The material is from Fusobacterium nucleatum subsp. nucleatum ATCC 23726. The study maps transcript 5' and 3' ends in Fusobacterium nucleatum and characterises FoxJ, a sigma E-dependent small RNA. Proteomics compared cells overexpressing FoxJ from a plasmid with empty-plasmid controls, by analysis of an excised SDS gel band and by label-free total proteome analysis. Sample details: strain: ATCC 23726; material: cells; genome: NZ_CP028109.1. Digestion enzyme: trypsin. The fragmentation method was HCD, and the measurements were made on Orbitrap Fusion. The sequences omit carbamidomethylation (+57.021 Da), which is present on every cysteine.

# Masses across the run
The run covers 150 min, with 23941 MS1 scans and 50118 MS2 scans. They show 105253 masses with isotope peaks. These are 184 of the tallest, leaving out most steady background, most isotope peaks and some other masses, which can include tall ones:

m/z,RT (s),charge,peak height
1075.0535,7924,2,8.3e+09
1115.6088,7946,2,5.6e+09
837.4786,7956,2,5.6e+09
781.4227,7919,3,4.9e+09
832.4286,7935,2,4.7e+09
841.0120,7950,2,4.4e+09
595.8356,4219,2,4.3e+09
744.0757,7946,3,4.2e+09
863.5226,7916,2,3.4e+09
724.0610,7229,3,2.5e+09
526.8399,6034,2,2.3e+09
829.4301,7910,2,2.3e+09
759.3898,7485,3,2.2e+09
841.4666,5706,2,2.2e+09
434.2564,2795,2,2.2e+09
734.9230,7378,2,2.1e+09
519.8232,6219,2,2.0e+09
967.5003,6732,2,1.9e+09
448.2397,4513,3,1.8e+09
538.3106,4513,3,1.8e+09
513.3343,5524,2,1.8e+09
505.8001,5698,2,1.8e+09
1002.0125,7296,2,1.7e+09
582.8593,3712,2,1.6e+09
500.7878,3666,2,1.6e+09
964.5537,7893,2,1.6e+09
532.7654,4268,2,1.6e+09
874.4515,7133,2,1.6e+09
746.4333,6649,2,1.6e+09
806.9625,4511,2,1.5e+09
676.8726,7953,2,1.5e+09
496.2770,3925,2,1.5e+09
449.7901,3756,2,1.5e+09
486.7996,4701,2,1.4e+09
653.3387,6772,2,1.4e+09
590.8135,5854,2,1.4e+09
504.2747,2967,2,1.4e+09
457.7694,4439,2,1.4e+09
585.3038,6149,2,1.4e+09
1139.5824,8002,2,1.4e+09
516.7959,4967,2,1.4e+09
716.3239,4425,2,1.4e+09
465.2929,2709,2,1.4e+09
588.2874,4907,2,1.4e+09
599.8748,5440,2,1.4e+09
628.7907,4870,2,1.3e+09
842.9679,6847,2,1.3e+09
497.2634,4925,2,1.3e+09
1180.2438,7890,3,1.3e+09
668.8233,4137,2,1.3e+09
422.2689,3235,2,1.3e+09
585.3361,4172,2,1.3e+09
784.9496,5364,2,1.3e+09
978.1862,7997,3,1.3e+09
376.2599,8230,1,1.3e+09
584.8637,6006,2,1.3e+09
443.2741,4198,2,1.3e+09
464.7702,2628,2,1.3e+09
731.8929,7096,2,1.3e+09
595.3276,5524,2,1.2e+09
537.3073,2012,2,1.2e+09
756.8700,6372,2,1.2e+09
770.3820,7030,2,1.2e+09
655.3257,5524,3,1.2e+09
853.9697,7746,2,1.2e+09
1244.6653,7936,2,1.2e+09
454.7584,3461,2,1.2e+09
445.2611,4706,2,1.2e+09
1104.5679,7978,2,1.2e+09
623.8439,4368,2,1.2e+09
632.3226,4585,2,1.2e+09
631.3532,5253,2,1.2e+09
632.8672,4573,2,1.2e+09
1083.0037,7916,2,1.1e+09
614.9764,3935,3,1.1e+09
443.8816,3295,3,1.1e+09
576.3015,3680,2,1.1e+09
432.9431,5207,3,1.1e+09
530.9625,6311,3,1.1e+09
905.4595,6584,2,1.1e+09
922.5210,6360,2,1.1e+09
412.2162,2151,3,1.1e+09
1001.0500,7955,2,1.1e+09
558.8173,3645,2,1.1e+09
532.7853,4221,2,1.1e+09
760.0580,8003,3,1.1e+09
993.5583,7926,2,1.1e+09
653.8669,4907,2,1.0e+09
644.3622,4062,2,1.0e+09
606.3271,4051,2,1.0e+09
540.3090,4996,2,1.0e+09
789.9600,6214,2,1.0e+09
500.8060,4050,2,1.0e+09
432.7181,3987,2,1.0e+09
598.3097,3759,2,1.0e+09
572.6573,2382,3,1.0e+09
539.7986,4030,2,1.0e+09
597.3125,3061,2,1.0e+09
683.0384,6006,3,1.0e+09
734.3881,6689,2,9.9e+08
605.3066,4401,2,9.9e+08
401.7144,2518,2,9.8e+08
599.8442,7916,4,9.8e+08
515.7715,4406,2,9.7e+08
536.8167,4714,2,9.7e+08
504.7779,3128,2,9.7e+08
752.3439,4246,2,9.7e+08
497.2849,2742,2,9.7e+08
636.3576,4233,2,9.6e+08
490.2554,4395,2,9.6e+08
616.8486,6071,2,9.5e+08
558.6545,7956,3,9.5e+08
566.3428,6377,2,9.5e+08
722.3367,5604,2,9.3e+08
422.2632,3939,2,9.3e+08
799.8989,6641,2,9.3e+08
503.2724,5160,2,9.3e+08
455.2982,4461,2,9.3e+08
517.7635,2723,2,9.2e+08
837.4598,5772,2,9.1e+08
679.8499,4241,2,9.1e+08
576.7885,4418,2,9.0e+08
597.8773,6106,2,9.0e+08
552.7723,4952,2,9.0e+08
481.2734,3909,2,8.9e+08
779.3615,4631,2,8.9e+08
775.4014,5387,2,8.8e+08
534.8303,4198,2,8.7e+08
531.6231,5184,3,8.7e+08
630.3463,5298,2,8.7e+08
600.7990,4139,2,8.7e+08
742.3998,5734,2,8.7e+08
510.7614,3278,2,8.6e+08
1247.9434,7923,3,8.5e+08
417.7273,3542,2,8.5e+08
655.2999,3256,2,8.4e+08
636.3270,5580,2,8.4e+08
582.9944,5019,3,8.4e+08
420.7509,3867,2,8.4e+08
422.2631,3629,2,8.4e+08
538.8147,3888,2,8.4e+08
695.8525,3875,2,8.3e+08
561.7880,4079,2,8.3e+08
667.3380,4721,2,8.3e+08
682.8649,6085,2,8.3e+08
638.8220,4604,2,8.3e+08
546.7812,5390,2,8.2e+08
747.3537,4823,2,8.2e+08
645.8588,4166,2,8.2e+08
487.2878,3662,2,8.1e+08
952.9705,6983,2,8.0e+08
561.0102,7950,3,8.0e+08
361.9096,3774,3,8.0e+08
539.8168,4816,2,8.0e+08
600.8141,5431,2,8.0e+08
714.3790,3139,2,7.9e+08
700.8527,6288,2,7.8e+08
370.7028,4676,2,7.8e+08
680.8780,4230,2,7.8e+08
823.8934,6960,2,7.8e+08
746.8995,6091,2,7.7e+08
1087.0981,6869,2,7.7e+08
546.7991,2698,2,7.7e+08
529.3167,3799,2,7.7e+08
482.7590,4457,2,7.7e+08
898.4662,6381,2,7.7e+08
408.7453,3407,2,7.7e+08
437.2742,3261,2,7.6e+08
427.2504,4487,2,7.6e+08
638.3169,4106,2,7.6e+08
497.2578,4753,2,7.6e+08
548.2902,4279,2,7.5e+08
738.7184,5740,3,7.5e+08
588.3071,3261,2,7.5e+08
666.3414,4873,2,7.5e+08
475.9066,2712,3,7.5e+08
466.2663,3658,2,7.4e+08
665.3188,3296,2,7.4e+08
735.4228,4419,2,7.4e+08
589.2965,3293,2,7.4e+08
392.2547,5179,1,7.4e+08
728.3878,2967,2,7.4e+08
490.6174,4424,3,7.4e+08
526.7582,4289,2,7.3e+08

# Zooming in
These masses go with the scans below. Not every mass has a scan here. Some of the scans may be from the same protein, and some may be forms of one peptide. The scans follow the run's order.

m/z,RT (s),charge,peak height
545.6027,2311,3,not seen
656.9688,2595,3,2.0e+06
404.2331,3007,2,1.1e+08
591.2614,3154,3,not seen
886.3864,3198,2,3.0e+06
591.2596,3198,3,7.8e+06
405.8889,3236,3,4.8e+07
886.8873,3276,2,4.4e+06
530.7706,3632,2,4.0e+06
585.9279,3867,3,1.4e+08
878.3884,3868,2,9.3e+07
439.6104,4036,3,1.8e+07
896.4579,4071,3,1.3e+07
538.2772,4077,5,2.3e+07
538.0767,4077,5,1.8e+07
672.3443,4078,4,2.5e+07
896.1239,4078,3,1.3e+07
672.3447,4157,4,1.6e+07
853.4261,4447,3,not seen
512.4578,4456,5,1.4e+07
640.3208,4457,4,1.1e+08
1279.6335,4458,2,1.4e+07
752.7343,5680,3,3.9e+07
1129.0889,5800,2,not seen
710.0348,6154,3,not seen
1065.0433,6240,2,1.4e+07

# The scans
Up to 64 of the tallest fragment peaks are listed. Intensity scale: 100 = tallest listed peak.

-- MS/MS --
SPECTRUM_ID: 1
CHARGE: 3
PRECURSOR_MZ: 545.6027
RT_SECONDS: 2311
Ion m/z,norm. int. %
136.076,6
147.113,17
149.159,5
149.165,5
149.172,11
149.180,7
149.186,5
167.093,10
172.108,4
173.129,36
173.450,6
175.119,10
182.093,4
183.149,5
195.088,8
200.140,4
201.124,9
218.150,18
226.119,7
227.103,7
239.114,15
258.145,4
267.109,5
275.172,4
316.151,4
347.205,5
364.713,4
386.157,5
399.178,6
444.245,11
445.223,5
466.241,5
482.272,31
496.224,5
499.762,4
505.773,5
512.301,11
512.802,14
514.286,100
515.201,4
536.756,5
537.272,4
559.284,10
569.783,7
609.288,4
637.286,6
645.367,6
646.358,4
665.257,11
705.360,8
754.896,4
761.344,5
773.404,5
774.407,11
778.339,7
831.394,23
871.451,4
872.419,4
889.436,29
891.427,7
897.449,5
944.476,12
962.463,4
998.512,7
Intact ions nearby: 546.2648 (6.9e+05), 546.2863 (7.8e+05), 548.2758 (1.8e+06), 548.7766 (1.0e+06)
Suggested sequence: THFNHPQEVTPEAK
P(correct): 0.99
Protein: L-lysine 2,3-aminomutase (kamA, Q8RHX4)
Ions assigned:
y(1)	147.113
y(2)-H2O	200.140
y(2)-NH3	201.124
y(2)	218.150
b(2)	239.114
y(4)	444.245
b(8)(2+)	496.224
y(9)(2+)	499.762
b(9)-H2O(2+)	536.756
y(10)-H2O(2+)	559.284
a(5)	609.288
b(5)	637.286
y(7)	773.404
y(9)	998.512

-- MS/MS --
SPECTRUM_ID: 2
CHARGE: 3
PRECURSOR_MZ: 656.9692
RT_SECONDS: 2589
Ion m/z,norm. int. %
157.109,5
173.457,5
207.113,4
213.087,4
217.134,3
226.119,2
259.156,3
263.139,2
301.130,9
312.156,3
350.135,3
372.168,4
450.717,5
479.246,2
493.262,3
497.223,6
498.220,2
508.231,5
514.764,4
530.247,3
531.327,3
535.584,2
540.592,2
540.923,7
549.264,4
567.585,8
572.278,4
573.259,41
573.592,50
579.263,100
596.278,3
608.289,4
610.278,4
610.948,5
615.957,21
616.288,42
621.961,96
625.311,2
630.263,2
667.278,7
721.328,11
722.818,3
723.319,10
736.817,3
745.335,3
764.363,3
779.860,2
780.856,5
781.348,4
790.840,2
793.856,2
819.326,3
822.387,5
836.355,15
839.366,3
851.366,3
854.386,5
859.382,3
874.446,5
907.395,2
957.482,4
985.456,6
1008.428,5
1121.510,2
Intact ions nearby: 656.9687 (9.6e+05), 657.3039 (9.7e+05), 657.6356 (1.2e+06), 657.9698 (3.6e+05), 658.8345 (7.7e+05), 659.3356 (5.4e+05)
Suggested sequence: no reliable match

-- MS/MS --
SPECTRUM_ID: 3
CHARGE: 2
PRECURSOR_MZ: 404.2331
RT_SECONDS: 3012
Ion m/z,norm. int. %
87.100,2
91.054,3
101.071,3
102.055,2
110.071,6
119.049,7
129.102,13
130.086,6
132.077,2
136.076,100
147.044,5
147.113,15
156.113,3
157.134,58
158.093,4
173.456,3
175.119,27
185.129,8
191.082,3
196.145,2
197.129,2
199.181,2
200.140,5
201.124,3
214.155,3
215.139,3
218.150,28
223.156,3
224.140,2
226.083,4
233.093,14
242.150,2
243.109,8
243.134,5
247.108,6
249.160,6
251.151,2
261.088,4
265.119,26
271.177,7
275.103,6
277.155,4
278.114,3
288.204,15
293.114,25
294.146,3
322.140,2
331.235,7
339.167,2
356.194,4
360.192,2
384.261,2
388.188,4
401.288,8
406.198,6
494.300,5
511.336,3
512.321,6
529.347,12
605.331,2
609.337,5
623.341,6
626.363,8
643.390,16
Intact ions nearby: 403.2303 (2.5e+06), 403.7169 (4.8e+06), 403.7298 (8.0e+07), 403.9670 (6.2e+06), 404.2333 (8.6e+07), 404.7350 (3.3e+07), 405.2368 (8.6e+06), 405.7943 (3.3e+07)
Suggested sequence: AIEYIAK
P(correct): 0.99
Protein: L-lysine 2,3-aminomutase (kamA, Q8RHX4)
Ions assigned:
Imm-E	102.055
y(1)-H2O	129.102
y(1)-NH3	130.086
Imm-Y	136.076
y(1)	147.113
a(2)	157.134
b(2)	185.129
y(2)-H2O	200.140
y(2)-NH3	201.124
IE-CO internal	215.139
y(2)	218.150
IE internal	243.134
YI-CO internal	249.160
EY-CO internal	265.119
EY-H2O internal	275.103
YI internal	277.155
EY internal	293.114
y(3)	331.235
IEY-H2O internal	388.188
IEY internal	406.198
y(4)	494.300
y(5)-H2O	605.331
y(5)	623.341

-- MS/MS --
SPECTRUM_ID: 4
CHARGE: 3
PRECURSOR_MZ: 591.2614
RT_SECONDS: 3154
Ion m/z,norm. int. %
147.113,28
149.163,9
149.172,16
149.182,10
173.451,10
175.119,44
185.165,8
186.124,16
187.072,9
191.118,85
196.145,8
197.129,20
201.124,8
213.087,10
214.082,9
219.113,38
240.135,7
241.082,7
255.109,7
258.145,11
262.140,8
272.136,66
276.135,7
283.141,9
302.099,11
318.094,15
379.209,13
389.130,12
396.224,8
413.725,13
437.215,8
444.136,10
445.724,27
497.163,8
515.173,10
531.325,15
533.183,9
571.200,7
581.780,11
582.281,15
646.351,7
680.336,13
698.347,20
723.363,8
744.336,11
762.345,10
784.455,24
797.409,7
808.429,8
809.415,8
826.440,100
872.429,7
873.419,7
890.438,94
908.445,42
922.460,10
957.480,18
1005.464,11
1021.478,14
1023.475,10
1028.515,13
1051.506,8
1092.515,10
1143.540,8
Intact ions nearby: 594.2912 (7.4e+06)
Suggested sequence: FAGSSDDAMPM(ox)DRIDK
P(correct): 0.99
Protein: L-lysine 2,3-aminomutase (kamA, Q8RHX4)
Ions assigned:
y(1)	147.113
a(2)	191.118
b(2)	219.113
y(2)	262.140
b(3)	276.135
DDA internal	302.099
SDD internal	318.094
SDDA internal	389.130
y(7)-CH4SO(2+)	413.725
y(7)-NH3(2+)	437.215
y(7)(2+)	445.724
y(4)	531.325
y(5)	646.351
PM(ox)DRID internal	744.336
y(7)-CH4SO	826.440
y(7)-H2O	872.429
y(7)-NH3	873.419
y(7)	890.438
y(8)-CH4SO	957.480
y(8)	1021.478
y(9)-CH4SO	1028.515
y(9)	1092.515
y(10)-CH4SO	1143.540

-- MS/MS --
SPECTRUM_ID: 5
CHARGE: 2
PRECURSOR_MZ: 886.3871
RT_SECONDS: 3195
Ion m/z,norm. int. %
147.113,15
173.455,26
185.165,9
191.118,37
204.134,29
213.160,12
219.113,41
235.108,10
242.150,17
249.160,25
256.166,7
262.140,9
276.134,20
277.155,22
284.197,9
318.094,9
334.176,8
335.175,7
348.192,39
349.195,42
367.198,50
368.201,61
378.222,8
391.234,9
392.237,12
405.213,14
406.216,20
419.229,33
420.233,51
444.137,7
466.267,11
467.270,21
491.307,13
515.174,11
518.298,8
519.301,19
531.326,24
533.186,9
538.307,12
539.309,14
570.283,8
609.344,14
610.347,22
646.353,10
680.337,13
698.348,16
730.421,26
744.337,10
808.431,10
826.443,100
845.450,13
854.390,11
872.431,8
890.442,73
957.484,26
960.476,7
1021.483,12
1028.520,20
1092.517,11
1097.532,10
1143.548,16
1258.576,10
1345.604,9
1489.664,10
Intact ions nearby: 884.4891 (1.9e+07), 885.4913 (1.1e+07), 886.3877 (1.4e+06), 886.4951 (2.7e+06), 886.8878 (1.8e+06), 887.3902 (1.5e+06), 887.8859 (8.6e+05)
The same neutral mass as scan 4, at another charge. The peaks in common include that scan's b(3), y(1), y(2), y(4), y(5), y(7), y(8) and y(9).
Suggested sequence: FAGSSDDAMPM(ox)DRIDK
P(correct): 0.99
Protein: L-lysine 2,3-aminomutase (kamA, Q8RHX4)
Ions assigned:
y(1)	147.113
a(2)	191.118
b(2)	219.113
y(2)	262.140
b(3)	276.134
SDD internal	318.094
y(4)	531.326
y(5)	646.353
PM(ox)DRID internal	744.337
y(7)-CH4SO	826.443
parent-CH4SO(2+)	854.390
y(7)-H2O	872.431
y(7)	890.442
y(8)-CH4SO	957.484
y(8)	1021.483
y(9)-CH4SO	1028.520
y(9)	1092.517
y(10)-CH4SO	1143.548
y(11)-CH4SO	1258.576
y(12)-CH4SO	1345.604
y(14)-CH4SO	1489.664

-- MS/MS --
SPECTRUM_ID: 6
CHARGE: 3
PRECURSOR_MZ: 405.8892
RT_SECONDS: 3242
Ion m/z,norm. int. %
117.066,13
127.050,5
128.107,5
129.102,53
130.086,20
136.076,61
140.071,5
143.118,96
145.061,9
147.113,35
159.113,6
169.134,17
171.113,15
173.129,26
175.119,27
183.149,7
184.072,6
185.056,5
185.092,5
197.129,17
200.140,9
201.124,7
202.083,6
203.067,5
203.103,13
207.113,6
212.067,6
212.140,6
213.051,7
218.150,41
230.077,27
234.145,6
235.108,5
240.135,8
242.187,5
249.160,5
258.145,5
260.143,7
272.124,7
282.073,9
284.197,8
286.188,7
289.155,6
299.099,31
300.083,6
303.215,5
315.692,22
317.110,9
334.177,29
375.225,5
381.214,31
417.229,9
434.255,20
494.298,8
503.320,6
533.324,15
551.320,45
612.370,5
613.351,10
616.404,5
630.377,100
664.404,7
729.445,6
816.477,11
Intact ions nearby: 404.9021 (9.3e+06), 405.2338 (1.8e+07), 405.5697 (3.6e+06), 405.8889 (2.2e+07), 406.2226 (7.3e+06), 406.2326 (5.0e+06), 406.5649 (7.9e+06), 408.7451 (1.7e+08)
Suggested sequence: GINDSVPVMKR
P(correct): 0.99
Protein: L-lysine 2,3-aminomutase (kamA, Q8RHX4)
Ions assigned:
a(2)	143.118
b(2)	171.113
y(1)	175.119
y(2)-NH3	286.188
NDS-H2O internal	299.099
y(2)	303.215
y(5)(2+)	315.692
NDS internal	317.110
y(3)-NH3	417.229
y(3)	434.255
y(4)	533.324
y(5)-NH3	613.351
y(5)	630.377
y(6)	729.445
y(7)	816.477
Likely interfering peptide: GSLGLYAK, charge 2, m/z 404.73; its peaks: b(2) 145.061, y(1) 147.113, y(2) 218.150, b(3) 258.145, y(3) 381.214, y(4) 494.298, y(5) 551.320, y(6) 664.404

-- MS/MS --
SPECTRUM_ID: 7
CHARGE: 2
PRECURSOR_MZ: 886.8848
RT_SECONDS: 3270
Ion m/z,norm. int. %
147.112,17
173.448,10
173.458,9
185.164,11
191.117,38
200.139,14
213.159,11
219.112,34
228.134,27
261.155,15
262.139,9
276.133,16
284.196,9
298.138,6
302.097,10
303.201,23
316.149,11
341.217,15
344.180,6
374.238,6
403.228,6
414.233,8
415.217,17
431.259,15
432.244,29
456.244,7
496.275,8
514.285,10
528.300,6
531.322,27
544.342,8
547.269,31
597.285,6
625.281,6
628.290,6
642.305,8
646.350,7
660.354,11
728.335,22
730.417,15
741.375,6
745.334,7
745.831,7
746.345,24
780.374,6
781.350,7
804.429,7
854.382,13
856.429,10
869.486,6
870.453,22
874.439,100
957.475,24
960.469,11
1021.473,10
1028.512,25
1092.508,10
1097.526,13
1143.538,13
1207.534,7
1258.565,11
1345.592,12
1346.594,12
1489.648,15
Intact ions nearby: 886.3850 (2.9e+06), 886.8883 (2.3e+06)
Suggested sequence: FAGSSDDAM(ox)PMDRIDK picked at isotope +1
P(correct): 0.99
Protein: L-lysine 2,3-aminomutase (kamA, Q8RHX4)
Ions assigned:
y(1)	147.112
a(2)	191.117
b(2)	219.112
y(2)	262.139
b(3)	276.133
DDA internal	302.097
y(4)	531.322
y(5)	646.350
PMDRID internal	728.335
parent-CH4SO(2+)	854.382
y(7)-H2O	856.429
y(7)	874.439
y(8)-CH4SO	957.475
y(8)	1021.473
y(9)-CH4SO	1028.512
y(9)	1092.508
y(10)-CH4SO	1143.538
y(10)	1207.534
y(11)-CH4SO	1258.565
y(12)-CH4SO	1345.592
y(12)-CH4SO 13C	1346.594
y(14)-CH4SO	1489.648

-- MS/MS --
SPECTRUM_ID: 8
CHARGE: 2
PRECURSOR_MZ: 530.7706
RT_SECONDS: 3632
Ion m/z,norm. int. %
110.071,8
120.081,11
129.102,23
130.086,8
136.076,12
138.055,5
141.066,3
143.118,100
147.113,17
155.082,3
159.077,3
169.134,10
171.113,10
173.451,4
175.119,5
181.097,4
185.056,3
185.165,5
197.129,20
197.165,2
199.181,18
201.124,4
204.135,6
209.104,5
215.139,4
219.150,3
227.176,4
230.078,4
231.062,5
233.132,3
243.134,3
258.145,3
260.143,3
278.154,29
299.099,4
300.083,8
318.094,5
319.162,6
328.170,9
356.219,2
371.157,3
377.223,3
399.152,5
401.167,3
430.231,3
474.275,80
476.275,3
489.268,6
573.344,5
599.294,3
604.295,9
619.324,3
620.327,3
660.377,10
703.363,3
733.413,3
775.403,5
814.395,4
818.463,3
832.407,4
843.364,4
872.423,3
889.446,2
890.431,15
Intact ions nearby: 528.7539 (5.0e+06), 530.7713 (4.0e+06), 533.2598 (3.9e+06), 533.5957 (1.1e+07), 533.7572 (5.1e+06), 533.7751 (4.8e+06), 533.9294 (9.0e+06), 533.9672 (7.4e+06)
Suggested sequence: GIN(deam)DSVPVMK
P(correct): 0.99
Protein: L-lysine 2,3-aminomutase (kamA, Q8RHX4)
Ions assigned:
y(1)-H2O	129.102
y(1)-NH3	130.086
a(2)	143.118
y(1)	147.113
VP-CO internal	169.134
b(2)	171.113
VP internal	197.129
N(deam)D internal	231.062
a(3)	258.145
y(2)-H2O	260.143
y(2)	278.154
N(deam)DS-H2O internal	300.083
N(deam)DS internal	318.094
PVM internal	328.170
y(3)	377.223
b(4)	401.167
y(4)	474.275
y(5)	573.344
y(6)	660.377
y(7)	775.403
y(8)-H2O	872.423
y(8)	890.431

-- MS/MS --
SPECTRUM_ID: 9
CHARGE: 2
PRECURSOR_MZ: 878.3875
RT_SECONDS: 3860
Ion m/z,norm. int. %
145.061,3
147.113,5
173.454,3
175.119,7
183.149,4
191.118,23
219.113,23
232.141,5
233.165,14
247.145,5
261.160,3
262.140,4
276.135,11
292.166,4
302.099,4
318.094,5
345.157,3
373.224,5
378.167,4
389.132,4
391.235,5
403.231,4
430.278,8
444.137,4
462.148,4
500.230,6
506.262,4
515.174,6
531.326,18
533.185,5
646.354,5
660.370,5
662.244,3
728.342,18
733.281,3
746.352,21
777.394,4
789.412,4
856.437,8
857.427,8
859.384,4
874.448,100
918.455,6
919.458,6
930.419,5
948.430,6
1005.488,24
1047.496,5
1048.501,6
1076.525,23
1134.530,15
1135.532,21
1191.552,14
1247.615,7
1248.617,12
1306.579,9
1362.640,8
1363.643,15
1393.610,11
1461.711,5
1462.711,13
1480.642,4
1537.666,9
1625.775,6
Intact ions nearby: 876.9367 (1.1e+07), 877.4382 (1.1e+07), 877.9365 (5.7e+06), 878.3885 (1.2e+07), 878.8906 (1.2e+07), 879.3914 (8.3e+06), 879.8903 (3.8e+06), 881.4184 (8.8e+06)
Compared with scan 5, this peptide measures about 16.00 Da lighter. The peaks in common include scan 5's b(2), b(3), y(1), y(2), y(4) and y(5). Moved by the same mass: that scan's y(7) to 874.448, y(8) to 1005.488, y(9) to 1076.525.
Suggested sequence: FAGSSDDAMPMDRIDK
P(correct): 0.99
Protein: L-lysine 2,3-aminomutase (kamA, Q8RHX4)
Ions assigned:
GS internal	145.061
y(1)	147.113
a(2)	191.118
b(2)	219.113
y(2)	262.140
b(3)	276.135
DDA internal	302.099
SDD internal	318.094
b(4)-H2O	345.157
SDDA internal	389.132
PMDR internal	500.230
y(4)	531.326
y(5)	646.354
b(7)-H2O	662.244
PMDRID internal	728.342
b(8)-H2O	733.281
y(6)	777.394
y(7)-H2O	856.437
y(7)-NH3	857.427
y(7)	874.448
y(8)	1005.488
y(9)	1076.525
y(10)	1191.552
y(11)	1306.579
y(12)	1393.610
y(13)	1480.642
y(14)	1537.666
Likely interfering peptide: KYVDLSEEETEGVVR, charge 2, m/z 876.94; its peaks: y(1) 175.119, b(2) 292.166, b(3) 391.235, y(4) 430.278, b(4) 506.262, y(6) 660.370, y(7) 789.412, y(8) 918.455, y(9) 1047.496, y(10) 1134.530, y(11) 1247.615, y(12) 1362.640, y(13) 1461.711

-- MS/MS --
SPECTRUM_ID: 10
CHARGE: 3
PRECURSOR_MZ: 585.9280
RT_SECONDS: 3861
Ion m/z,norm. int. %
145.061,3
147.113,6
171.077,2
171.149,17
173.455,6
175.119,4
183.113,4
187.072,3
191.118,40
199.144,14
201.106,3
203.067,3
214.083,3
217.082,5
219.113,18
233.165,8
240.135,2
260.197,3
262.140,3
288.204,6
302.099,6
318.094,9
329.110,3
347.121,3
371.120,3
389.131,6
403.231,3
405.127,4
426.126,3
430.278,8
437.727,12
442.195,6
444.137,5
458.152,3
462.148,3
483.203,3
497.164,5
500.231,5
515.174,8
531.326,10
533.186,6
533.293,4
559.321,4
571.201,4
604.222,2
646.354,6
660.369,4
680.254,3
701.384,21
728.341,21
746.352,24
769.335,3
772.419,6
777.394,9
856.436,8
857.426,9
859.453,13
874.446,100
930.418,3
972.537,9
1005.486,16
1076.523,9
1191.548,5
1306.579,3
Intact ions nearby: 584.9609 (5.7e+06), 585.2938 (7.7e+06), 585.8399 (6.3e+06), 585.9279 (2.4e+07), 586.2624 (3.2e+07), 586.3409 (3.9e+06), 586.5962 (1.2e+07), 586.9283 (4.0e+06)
Same neutral mass as scan 9, at another charge and at about the same time. Recurring here: scan 9's y(4), y(5), y(6), y(7), y(8), y(9), y(10) and y(11).
Suggested sequence: FAGSSDDAMPMDRIDK
P(correct): 0.99
Protein: L-lysine 2,3-aminomutase (kamA, Q8RHX4)
Ions assigned:
GS internal	145.061
y(1)	147.113
DA internal	187.072
a(2)	191.118
SD internal	203.067
b(2)	219.113
y(2)	262.140
DDA internal	302.099
SDD internal	318.094
GSSD internal	347.121
SDDA internal	389.131
SSDD internal	405.127
y(7)(2+)	437.727
PMDR internal	500.231
y(4)	531.326
y(5)	646.354
b(7)	680.254
PMDRID internal	728.341
y(14)(2+)	769.335
y(6)	777.394
y(7)-H2O	856.436
y(7)-NH3	857.426
y(7)	874.446
y(8)	1005.486
y(9)	1076.523
y(10)	1191.548
y(11)	1306.579
Likely interfering peptide: VVISAPATGDLK, charge 2, m/z 585.84; its peaks: b(2) 199.144, y(2) 260.197, y(5) 533.293, y(7) 701.384, y(8) 772.419, y(9) 859.453, y(10) 972.537

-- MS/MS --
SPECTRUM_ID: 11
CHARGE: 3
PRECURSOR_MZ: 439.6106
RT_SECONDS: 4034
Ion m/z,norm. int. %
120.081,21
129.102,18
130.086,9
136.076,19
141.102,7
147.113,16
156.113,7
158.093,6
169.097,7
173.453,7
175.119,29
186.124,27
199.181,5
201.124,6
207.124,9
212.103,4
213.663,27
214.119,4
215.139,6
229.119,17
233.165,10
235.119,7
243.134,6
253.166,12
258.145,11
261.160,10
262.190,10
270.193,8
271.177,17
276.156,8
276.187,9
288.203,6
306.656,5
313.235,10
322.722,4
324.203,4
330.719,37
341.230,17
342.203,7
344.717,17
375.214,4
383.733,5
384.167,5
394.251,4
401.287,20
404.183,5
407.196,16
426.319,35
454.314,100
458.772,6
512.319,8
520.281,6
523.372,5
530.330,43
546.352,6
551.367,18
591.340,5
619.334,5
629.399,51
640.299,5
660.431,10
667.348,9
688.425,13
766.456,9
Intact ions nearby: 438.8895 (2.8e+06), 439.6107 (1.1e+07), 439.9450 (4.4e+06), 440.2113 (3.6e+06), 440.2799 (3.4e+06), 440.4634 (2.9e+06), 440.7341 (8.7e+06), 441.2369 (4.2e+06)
Suggested sequence: LRAIPHVEIIR
P(correct): 0.99
Protein: L-lysine 2,3-aminomutase (kamA, Q8RHX4)
Ions assigned:
y(1)-NH3	158.093
y(1)	175.119
VE-CO internal	201.124
PH-CO internal	207.124
EI-CO internal	215.139
VE internal	229.119
PH internal	235.119
EI internal	243.134
b(2)-NH3	253.166
b(2)	270.193
y(2)-NH3	271.177
b(5)(2+)	276.187
y(2)	288.203
a(3)	313.235
b(3)-NH3	324.203
b(3)	341.230
VEI internal	342.203
b(6)(2+)	344.717
y(6)(2+)	383.733
b(7)(2+)	394.251
y(3)	401.287
a(4)	426.319
b(4)	454.314
b(8)(2+)	458.772
y(4)-H2O	512.319
a(5)	523.372
y(4)	530.330
b(5)	551.367
y(5)	629.399
a(6)	660.431
b(6)	688.425
y(6)	766.456

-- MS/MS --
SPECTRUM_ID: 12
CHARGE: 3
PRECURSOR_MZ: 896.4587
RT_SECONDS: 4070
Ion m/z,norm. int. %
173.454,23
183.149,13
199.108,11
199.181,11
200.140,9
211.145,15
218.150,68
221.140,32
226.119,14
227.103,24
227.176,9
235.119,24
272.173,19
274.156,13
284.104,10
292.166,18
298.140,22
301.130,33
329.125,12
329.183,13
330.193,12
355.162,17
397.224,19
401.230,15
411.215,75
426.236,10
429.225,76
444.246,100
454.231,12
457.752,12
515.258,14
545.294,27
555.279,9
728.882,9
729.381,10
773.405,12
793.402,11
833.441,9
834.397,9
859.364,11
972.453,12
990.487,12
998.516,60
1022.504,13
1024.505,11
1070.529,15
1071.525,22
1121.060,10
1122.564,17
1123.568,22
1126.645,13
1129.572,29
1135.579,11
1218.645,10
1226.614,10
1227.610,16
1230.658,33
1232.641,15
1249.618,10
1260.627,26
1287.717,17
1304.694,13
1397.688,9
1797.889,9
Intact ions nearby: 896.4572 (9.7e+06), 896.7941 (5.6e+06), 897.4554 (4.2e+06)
Suggested sequence: KYHPIWLNTHFNHPQEVTPEAK picked at isotope +1
P(correct): 0.90
Protein: L-lysine 2,3-aminomutase (kamA, Q8RHX4)
Ions assigned:
PI-CO internal	183.149
TP internal	199.108
y(2)-H2O	200.140
PI internal	211.145
y(2)	218.150
PQ internal	226.119
PE internal	227.103
HP internal	235.119
b(2)-H2O	274.156
b(2)	292.166
PEA internal	298.140
YH internal	301.130
y(3)-H2O	329.183
PQE internal	355.162
PIW internal	397.224
a(3)	401.230
b(3)-H2O	411.215
y(4)-H2O	426.236
b(3)	429.225
y(4)	444.246
PQEV internal	454.231
WLNT internal	515.258
y(5)	545.294
PQEVT internal	555.279
y(7)	773.405
y(9)	998.516
y(17)(2+)	1024.505
y(19)-NH3(2+)	1121.060
y(19)(2+)	1129.572
y(10)	1135.579
y(11)	1249.618

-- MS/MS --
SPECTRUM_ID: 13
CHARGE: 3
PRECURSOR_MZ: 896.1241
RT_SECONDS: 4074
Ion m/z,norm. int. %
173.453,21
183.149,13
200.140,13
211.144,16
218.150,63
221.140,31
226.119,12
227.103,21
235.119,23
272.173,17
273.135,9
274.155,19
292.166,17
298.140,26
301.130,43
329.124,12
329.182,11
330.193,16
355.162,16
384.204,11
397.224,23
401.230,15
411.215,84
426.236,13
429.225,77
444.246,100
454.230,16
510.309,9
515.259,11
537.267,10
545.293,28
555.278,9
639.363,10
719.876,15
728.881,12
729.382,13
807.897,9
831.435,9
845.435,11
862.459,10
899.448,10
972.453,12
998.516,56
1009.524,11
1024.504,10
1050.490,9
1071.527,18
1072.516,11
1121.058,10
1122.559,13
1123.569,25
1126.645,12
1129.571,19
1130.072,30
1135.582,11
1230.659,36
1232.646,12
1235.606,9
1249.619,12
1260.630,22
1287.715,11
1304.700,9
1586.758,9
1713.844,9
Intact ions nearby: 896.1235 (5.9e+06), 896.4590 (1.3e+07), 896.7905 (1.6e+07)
Against scan 1, the neutral mass is about 1051.56 Da heavier. The peaks in common include that scan's y(2), y(4) and y(9).
Suggested sequence: KYHPIWLNTHFNHPQEVTPEAK
P(correct): 0.90
Protein: L-lysine 2,3-aminomutase (kamA, Q8RHX4)
Ions assigned:
PI-CO internal	183.149
y(2)-H2O	200.140
PI internal	211.144
y(2)	218.150
PQ internal	226.119
PE internal	227.103
HP internal	235.119
YH-CO internal	273.135
b(2)-H2O	274.155
b(2)	292.166
PEA internal	298.140
YH internal	301.130
y(3)-H2O	329.182
PQE internal	355.162
PIW internal	397.224
a(3)	401.230
b(3)-H2O	411.215
y(4)-H2O	426.236
b(3)	429.225
y(4)	444.246
PQEV internal	454.230
PIWL internal	510.309
WLNT internal	515.259
y(5)	545.293
PQEVT internal	555.278
b(5)	639.363
y(9)	998.516
y(17)(2+)	1024.504
y(19)-NH3(2+)	1121.058
y(19)(2+)	1129.571
y(19)(2+) 13C	1130.072
y(10)	1135.582
y(11)	1249.619

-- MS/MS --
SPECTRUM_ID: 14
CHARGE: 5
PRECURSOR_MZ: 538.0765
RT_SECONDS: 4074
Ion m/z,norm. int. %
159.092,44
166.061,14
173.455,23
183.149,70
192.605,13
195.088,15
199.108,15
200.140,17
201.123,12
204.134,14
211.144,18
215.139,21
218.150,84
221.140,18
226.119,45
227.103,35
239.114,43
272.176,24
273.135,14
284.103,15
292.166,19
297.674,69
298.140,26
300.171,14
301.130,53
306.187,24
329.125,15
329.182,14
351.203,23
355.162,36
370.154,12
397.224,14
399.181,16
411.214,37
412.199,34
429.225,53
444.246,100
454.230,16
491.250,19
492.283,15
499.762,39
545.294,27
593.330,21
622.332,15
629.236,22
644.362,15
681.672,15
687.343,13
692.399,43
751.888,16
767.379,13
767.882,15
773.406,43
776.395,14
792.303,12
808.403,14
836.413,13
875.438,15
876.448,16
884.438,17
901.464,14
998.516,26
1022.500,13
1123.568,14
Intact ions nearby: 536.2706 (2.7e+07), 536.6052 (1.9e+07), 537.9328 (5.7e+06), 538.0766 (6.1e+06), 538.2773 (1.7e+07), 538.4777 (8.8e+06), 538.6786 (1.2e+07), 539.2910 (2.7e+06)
Same neutral mass as scan 13, at another charge and at about the same time. Shared peaks include scan 13's b(2), b(3), y(2), y(4), y(5) and y(9).
Suggested sequence: KYHPIWLNTHFNHPQEVTPEAK
P(correct): 0.99
Protein: L-lysine 2,3-aminomutase (kamA, Q8RHX4)
Ions assigned:
Imm-W	159.092
PI-CO internal	183.149
TP internal	199.108
y(2)-H2O	200.140
y(2)-NH3	201.123
PI internal	211.144
y(2)	218.150
PQ internal	226.119
PE internal	227.103
IW-CO internal	272.176
YH-CO internal	273.135
b(2)	292.166
PEA internal	298.140
IW internal	300.171
YH internal	301.130
y(3)-H2O	329.182
PQE internal	355.162
PIW internal	397.224
HFN internal	399.181
b(3)-H2O	411.214
b(3)-NH3	412.199
b(3)	429.225
y(4)	444.246
PQEV internal	454.230
y(9)-NH3(2+)	491.250
y(9)(2+)	499.762
y(5)	545.294
b(5)-NH3	622.332
y(6)	644.362
b(16)(3+)	681.672
y(13)(2+)	767.379
b(12)-NH3(2+)	767.882
y(7)	773.406
b(12)(2+)	776.395
b(13)-NH3(2+)	836.413
y(8)-NH3	884.438
y(8)	901.464
y(9)	998.516
Likely interfering peptide: THMGSDYKVEIFGK, charge 3, m/z 537.93; its peaks: y(2) 204.134, b(2) 239.114, y(3) 351.203, b(3) 370.154, y(5) 593.330, b(6) 629.236, y(6) 692.399, b(7) 792.303

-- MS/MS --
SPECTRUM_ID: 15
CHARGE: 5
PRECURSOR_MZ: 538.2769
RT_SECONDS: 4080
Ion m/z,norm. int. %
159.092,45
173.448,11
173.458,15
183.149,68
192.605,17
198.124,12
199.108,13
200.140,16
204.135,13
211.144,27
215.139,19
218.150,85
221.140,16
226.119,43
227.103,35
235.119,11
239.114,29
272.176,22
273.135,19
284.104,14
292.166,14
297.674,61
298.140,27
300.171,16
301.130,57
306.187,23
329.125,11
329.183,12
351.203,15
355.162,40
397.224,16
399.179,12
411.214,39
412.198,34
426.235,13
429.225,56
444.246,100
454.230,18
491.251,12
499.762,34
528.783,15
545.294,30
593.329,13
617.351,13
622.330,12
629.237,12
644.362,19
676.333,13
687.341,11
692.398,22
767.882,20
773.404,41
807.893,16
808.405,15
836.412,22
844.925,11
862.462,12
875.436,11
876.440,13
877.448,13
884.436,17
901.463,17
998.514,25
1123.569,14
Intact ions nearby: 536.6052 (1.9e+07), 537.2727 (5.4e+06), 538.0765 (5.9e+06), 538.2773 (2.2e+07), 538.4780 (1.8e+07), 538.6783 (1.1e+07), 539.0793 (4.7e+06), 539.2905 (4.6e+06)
Suggested sequence: KYHPIWLNTHFNHPQEVTPEAK picked at isotope +1
P(correct): 0.90
Protein: L-lysine 2,3-aminomutase (kamA, Q8RHX4)
Ions assigned:
Imm-W	159.092
PI-CO internal	183.149
PQ-CO internal	198.124
TP internal	199.108
y(2)-H2O	200.140
PI internal	211.144
y(2)	218.150
PQ internal	226.119
PE internal	227.103
HP internal	235.119
TH internal	239.114
IW-CO internal	272.176
YH-CO internal	273.135
b(2)	292.166
PEA internal	298.140
IW internal	300.171
YH internal	301.130
y(3)-H2O	329.183
PQE internal	355.162
PIW internal	397.224
HFN internal	399.179
b(3)-H2O	411.214
b(3)-NH3	412.198
y(4)-H2O	426.235
b(3)	429.225
y(4)	444.246
PQEV internal	454.230
y(9)-NH3(2+)	491.251
y(9)(2+)	499.762
y(5)	545.294
b(5)-NH3	622.330
y(6)	644.362
b(12)-NH3(2+)	767.882
y(7)	773.404
b(13)-NH3(2+)	836.412
b(13)(2+)	844.925
y(8)-NH3	884.436
y(8)	901.463
y(9)	998.514

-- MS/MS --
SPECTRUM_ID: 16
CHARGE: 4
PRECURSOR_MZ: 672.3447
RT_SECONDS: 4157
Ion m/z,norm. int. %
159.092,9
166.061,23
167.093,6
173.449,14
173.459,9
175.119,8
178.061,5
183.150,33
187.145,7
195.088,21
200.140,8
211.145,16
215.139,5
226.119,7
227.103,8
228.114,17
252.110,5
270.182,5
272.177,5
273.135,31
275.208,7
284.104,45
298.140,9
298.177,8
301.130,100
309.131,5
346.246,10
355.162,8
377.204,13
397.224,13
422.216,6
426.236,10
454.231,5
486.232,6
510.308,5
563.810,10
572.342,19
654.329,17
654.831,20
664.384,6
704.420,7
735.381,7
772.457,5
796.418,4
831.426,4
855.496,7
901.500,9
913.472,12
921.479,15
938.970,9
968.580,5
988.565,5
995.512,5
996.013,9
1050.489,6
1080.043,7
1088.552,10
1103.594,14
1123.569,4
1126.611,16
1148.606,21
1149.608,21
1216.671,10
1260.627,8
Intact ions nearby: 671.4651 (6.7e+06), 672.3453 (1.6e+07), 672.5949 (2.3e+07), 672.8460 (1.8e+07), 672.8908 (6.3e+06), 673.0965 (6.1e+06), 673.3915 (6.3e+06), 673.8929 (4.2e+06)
Suggested sequence: YHPIWLNTHFNHPQEVTPEAKK
P(correct): 0.99
Protein: L-lysine 2,3-aminomutase (kamA, Q8RHX4)
Ions assigned:
Imm-W	159.092
a(2)	273.135
y(2)	275.208
PEA internal	298.140
VTP internal	298.177
b(2)	301.130
y(3)	346.246
PQE internal	355.162
PIW internal	397.224
PEAK internal	426.236
b(7)-NH3(2+)	454.231
PIWL internal	510.308
y(10)(2+)	563.810
y(5)	572.342
y(7)	772.457
y(14)(2+)	831.426
y(8)	901.500
y(16)(2+)	938.970
y(17)(2+)	995.512
y(17)(2+) 13C	996.013
y(18)-NH3(2+)	1080.043
y(18)(2+)	1088.552
y(10)	1126.611

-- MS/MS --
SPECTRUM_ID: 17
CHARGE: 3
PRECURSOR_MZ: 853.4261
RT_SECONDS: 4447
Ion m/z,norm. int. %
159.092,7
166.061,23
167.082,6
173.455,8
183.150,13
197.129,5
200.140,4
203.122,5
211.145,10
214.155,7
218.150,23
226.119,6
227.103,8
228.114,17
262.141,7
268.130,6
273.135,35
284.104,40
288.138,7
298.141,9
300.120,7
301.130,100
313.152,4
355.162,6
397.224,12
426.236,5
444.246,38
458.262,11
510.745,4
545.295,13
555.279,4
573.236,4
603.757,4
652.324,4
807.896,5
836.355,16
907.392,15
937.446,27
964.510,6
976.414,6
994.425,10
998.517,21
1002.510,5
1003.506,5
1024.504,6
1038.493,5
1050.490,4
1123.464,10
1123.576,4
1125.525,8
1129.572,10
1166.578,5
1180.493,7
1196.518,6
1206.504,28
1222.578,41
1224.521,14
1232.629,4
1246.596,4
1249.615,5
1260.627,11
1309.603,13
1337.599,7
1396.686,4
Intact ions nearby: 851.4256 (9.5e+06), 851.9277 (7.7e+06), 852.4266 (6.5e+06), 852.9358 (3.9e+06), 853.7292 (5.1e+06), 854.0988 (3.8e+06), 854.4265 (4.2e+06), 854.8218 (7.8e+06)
Against scan 14, this peptide measures about 128.09 Da lighter. Recurring here: scan 14's y(2), y(4), y(5) and y(9). Moved by the same mass: that scan's b(3) to 301.130 (b(2) here).
Suggested sequence: YHPIWLNTHFNHPQEVTPEAK
P(correct): 0.90
Protein: L-lysine 2,3-aminomutase (kamA, Q8RHX4)
Ions assigned:
Imm-W	159.092
y(2)-H2O	200.140
y(2)	218.150
a(2)	273.135
PEA internal	298.141
b(2)	301.130
PQE internal	355.162
PIW internal	397.224
y(4)-H2O	426.236
y(4)	444.246
y(5)	545.295
PQEVT internal	555.279
y(9)	998.517
y(17)(2+)	1024.504
y(19)(2+)	1129.572
y(11)	1249.615
y(12)	1396.686

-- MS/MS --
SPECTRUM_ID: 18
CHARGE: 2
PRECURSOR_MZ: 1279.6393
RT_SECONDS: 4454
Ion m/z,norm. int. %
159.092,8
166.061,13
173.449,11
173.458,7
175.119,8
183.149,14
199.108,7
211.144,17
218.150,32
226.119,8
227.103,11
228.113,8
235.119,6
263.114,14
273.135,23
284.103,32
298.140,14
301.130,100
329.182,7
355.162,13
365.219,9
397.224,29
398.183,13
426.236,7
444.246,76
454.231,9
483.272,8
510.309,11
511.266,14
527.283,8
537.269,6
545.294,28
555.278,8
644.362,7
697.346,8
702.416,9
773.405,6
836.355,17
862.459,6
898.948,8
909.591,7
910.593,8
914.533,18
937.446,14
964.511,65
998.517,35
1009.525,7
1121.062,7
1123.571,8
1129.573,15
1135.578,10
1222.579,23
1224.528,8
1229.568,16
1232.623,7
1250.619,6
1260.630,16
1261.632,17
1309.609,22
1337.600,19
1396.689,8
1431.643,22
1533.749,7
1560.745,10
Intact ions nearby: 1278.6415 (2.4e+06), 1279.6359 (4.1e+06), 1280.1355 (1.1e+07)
Same neutral mass as scan 17, in a different charge state and at about the same time. Shared peaks include scan 17's b(2), y(2), y(4), y(5), y(9), y(12) and y(19)(2+).
Suggested sequence: YHPIWLNTHFNHPQEVTPEAK
P(correct): 0.99
Protein: L-lysine 2,3-aminomutase (kamA, Q8RHX4)
Ions assigned:
Imm-W	159.092
PI-CO internal	183.149
TP internal	199.108
PI internal	211.144
y(2)	218.150
PQ internal	226.119
PE internal	227.103
HP internal	235.119
a(2)	273.135
PEA internal	298.140
b(2)	301.130
y(3)-H2O	329.182
PQE internal	355.162
PIW internal	397.224
b(3)	398.183
y(4)-H2O	426.236
y(4)	444.246
PQEV internal	454.231
a(4)	483.272
PIWL internal	510.309
b(4)	511.266
y(5)-H2O	527.283
y(5)	545.294
PQEVT internal	555.278
y(6)	644.362
b(5)	697.346
y(7)	773.405
y(9)	998.517
y(19)-NH3(2+)	1121.062
y(19)(2+)	1129.573
y(10)	1135.578
y(12)	1396.689
y(13)	1533.749
b(12)	1560.745

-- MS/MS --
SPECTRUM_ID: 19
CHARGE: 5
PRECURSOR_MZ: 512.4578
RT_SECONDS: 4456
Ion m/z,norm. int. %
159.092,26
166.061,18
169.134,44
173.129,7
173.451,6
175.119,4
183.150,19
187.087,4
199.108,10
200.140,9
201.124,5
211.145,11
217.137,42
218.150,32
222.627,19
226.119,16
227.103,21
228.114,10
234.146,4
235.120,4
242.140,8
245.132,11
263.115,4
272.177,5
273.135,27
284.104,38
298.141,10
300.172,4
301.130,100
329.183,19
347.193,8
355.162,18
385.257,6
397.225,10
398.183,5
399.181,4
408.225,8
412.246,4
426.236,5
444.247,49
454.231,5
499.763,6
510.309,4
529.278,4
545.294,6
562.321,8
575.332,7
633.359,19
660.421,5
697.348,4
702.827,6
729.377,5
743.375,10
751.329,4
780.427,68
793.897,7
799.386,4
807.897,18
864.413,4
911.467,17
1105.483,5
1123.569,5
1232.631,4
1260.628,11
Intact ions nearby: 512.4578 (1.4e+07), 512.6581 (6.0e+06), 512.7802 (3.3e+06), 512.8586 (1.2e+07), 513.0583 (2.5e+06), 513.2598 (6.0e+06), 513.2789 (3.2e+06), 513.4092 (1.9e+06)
Same neutral mass as scan 17, at another charge and at about the same time. Recurring here: that scan's b(2), y(2), y(4) and y(5).
Suggested sequence: YHPIWLNTHFNHPQEVTPEAK
P(correct): 0.90
Protein: L-lysine 2,3-aminomutase (kamA, Q8RHX4)
Ions assigned:
Imm-W	159.092
y(2)-H2O	200.140
y(2)-NH3	201.124
y(2)	218.150
y(4)(2+)	222.627
a(2)	273.135
PEA internal	298.141
b(2)	301.130
y(3)-H2O	329.183
y(3)	347.193
PQE internal	355.162
PIW internal	397.225
b(3)	398.183
HFN internal	399.181
y(4)-H2O	426.236
y(4)	444.247
b(7)-NH3(2+)	454.231
y(9)(2+)	499.763
PIWL internal	510.309
y(5)	545.294
b(5)	697.348

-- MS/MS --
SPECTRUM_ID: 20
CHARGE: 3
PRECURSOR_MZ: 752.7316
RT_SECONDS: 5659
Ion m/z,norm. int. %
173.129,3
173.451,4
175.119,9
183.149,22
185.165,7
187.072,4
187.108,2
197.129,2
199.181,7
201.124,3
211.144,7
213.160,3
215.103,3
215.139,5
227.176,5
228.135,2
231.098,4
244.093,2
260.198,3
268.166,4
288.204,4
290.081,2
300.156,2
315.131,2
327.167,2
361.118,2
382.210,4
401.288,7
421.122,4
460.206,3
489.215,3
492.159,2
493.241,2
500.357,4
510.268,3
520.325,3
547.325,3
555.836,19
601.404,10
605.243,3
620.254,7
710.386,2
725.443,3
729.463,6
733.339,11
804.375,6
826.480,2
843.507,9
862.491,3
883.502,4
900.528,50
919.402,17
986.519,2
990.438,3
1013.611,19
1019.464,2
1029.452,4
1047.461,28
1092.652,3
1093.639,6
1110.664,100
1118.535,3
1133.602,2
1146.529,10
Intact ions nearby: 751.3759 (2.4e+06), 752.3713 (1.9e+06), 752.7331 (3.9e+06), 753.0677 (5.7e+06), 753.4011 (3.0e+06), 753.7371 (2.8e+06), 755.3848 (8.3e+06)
Suggested sequence: KACEMLADAGVPLGNQTVLLR
P(correct): 0.99
Protein: L-lysine 2,3-aminomutase (kamA, Q8RHX4)
Ions assigned:
TV-CO internal	173.129
y(1)	175.119
PL-CO internal	183.149
VL-CO internal	185.165
AD internal	187.072
VP internal	197.129
LL-CO internal	199.181
TV internal	201.124
PL internal	211.144
VL internal	213.160
LL internal	227.176
AGV internal	228.135
DAG internal	244.093
PLG internal	268.166
y(2)	288.204
CE internal	290.081
LAD internal	300.156
ADAG internal	315.131
ACE internal	361.118
PLGN internal	382.210
y(3)	401.288
CEM internal	421.122
b(8)(2+)	460.206
b(4)	489.215
ACEM internal	492.159
y(4)	500.357
PLGNQ internal	510.268
y(10)-NH3(2+)	547.325
y(10)(2+)	555.836
y(5)	601.404
b(5)	620.254
y(6)	729.463
b(6)	733.339
b(7)	804.375
y(7)-NH3	826.480
y(7)	843.507
y(8)-NH3	883.502
y(8)	900.528
b(8)	919.402
b(9)	990.438
y(9)	1013.611
a(10)	1019.464
b(10)-H2O	1029.452
b(10)	1047.461
y(10)-H2O	1092.652
y(10)-NH3	1093.639
y(10)	1110.664
a(11)	1118.535
b(11)	1146.529

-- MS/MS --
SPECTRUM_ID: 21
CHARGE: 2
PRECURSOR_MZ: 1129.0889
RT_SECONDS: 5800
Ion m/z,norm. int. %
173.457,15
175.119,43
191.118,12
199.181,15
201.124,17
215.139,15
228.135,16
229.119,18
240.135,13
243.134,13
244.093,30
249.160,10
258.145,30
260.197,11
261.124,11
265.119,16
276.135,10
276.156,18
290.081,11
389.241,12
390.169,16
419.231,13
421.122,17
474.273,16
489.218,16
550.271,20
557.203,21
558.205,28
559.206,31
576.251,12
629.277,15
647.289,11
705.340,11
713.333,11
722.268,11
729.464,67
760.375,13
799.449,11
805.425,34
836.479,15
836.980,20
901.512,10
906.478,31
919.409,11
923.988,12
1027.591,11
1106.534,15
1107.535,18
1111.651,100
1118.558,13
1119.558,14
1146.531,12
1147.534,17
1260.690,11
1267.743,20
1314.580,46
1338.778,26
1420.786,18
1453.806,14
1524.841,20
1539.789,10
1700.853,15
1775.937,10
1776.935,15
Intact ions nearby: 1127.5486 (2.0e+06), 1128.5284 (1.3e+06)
Against scan 20, the neutral mass is about 0.99 Da heavier. Recurring here: that scan's b(4), b(8), b(11), y(1) and y(6). Moved by the same mass: scan 20's y(8) to 901.512, y(10) to 1111.651.
Suggested sequence: KACEMLADAGVPLGN(deam)QTVLLR
P(correct): 0.90
Protein: L-lysine 2,3-aminomutase (kamA, Q8RHX4)
Ions assigned:
y(1)	175.119
AGV internal	228.135
DAG internal	244.093
CEM internal	421.122
b(4)	489.218
y(6)	729.464
y(8)	901.512
b(8)	919.409
y(10)	1111.651
b(11)	1146.531
b(11) 13C	1147.534
y(12)	1267.743
y(13)	1338.778
y(14)	1453.806
y(15)	1524.841

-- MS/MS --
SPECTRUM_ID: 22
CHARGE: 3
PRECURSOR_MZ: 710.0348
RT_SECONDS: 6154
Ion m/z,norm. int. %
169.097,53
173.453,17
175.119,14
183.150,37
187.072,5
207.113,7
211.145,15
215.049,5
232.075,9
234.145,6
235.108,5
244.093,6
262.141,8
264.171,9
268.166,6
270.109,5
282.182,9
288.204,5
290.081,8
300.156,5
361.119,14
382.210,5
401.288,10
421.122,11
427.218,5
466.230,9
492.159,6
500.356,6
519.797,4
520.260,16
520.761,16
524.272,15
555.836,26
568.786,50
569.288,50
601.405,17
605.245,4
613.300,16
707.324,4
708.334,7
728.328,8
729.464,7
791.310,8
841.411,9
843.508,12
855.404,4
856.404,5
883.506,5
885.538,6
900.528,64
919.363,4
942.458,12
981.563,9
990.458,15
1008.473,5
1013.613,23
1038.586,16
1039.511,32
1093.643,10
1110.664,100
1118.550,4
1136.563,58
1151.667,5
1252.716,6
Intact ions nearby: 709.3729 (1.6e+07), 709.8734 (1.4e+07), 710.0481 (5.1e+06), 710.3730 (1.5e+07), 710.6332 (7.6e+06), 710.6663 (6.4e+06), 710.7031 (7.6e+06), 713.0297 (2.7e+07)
Against scan 20, the neutral mass is about 128.09 Da lighter. Recurring here: scan 20's y(4), y(5), y(6), y(7), y(8), y(9), y(10) and y(10)(2+). Shifted by that mass: that scan's b(4) to 361.119 (b(3) here), b(5) to 492.159 (b(4) here), b(6) to 605.245 (b(5) here), b(8) to 791.310 (b(7) here), b(10) to 919.363 (b(9) here).
Suggested sequence: ACEMLADAGVPLGNQTVLLR
P(correct): 0.99
Protein: L-lysine 2,3-aminomutase (kamA, Q8RHX4)
Ions assigned:
y(1)	175.119
b(2)	232.075
DAG internal	244.093
PLG internal	268.166
y(2)	288.204
LAD internal	300.156
b(3)	361.119
PLGN internal	382.210
y(3)	401.288
CEM internal	421.122
b(4)	492.159
y(4)	500.356
y(10)(2+)	555.836
y(5)	601.405
b(5)	605.245
y(6)	729.464
b(7)	791.310
y(7)	843.508
y(8)-NH3	883.506
y(8)	900.528
b(9)	919.363
y(9)	1013.613
y(10)-NH3	1093.643
y(10)	1110.664
Likely interfering peptide: APIPPTLDFGFDK, charge 2, m/z 709.37; its peaks: b(2) 169.097, y(2) 262.141, b(3) 282.182, y(4) 466.230, y(5) 613.300, y(6) 728.328, y(7) 841.411, y(8) 942.458, y(9) 1039.511, y(10) 1136.563

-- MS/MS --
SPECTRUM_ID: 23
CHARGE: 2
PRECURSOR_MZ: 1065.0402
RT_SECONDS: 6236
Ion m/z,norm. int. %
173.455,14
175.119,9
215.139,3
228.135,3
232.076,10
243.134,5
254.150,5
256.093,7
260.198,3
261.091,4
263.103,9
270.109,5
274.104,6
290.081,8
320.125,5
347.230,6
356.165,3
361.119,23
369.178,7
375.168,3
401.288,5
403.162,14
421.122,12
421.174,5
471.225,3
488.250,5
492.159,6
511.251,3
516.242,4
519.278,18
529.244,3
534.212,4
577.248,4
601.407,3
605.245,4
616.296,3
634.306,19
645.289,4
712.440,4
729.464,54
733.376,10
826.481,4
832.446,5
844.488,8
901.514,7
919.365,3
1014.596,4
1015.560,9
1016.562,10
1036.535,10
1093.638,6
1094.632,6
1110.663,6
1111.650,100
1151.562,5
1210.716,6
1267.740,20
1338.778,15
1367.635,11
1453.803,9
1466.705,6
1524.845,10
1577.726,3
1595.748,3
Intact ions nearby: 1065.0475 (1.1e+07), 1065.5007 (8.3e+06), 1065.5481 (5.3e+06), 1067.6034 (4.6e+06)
Relative to scan 22, this peptide measures about 0.98 Da heavier. Recurring here: scan 22's b(3), b(4), b(5), b(9), y(1), y(3), y(5) and y(6). Shifted by that mass: that scan's y(7) to 844.488, y(8) to 901.514, y(9) to 1014.596, y(10) to 1111.650.
Suggested sequence: ACEMLADAGVPLGN(deam)QTVLLR
P(correct): 0.99
Protein: L-lysine 2,3-aminomutase (kamA, Q8RHX4)
Ions assigned:
y(1)	175.119
AGV internal	228.135
b(2)	232.076
GVP internal	254.150
EM internal	261.091
CE internal	290.081
b(3)	361.119
y(3)	401.288
CEM internal	421.122
b(4)	492.159
PLGN(deam)Q internal	511.251
a(5)	577.248
y(5)	601.407
b(5)	605.245
y(6)-NH3	712.440
y(6)	729.464
y(7)-H2O	826.481
y(7)	844.488
y(8)	901.514
b(9)	919.365
y(9)	1014.596
y(10)-H2O	1093.638
y(10)-NH3	1094.632
y(10)	1111.650
y(11)	1210.716
y(12)	1267.740
y(13)	1338.778
y(14)	1453.803
y(15)	1524.845

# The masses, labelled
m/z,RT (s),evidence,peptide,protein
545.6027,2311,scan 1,THFNHPQEVTPEAK,kamA
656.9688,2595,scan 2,not assigned,-
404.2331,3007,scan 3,AIEYIAK,kamA
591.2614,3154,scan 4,FAGSSDDAMPM(ox)DRIDK,kamA
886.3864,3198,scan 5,FAGSSDDAMPM(ox)DRIDK,kamA
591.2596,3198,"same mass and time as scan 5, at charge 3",FAGSSDDAMPM(ox)DRIDK,kamA
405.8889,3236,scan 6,GINDSVPVMKR,kamA
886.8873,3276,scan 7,FAGSSDDAM(ox)PMDRIDK picked at isotope +1,kamA
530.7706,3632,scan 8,GIN(deam)DSVPVMK,kamA
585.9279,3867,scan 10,FAGSSDDAMPMDRIDK,kamA
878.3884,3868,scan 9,FAGSSDDAMPMDRIDK,kamA
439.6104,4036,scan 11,LRAIPHVEIIR,kamA
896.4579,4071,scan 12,KYHPIWLNTHFNHPQEVTPEAK picked at isotope +1,kamA
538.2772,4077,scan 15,KYHPIWLNTHFNHPQEVTPEAK picked at isotope +1,kamA
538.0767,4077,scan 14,KYHPIWLNTHFNHPQEVTPEAK,kamA
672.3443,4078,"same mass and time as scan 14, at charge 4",KYHPIWLNTHFNHPQEVTPEAK,kamA
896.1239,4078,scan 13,KYHPIWLNTHFNHPQEVTPEAK,kamA
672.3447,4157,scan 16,YHPIWLNTHFNHPQEVTPEAKK,kamA
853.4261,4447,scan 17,YHPIWLNTHFNHPQEVTPEAK,kamA
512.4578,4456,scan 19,YHPIWLNTHFNHPQEVTPEAK,kamA
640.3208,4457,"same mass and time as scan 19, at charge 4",YHPIWLNTHFNHPQEVTPEAK,kamA
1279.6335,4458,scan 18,YHPIWLNTHFNHPQEVTPEAK,kamA
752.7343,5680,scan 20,KACEMLADAGVPLGNQTVLLR,kamA
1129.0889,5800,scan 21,KACEMLADAGVPLGN(deam)QTVLLR,kamA
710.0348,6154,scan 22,ACEMLADAGVPLGNQTVLLR,kamA
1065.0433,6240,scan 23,ACEMLADAGVPLGN(deam)QTVLLR,kamA

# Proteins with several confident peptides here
- Scans 1, 3, 4, 5, 6, 7, 8, 9, 10, 11, 12, 13, 14, 15, 16, 17, 18, 19, 20, 21, 22 and 23: 11 peptides of L-lysine 2,3-aminomutase (kamA, Q8RHX4). These scans cover residues 139-161, 190-200 and 223-276 of its 425 residues.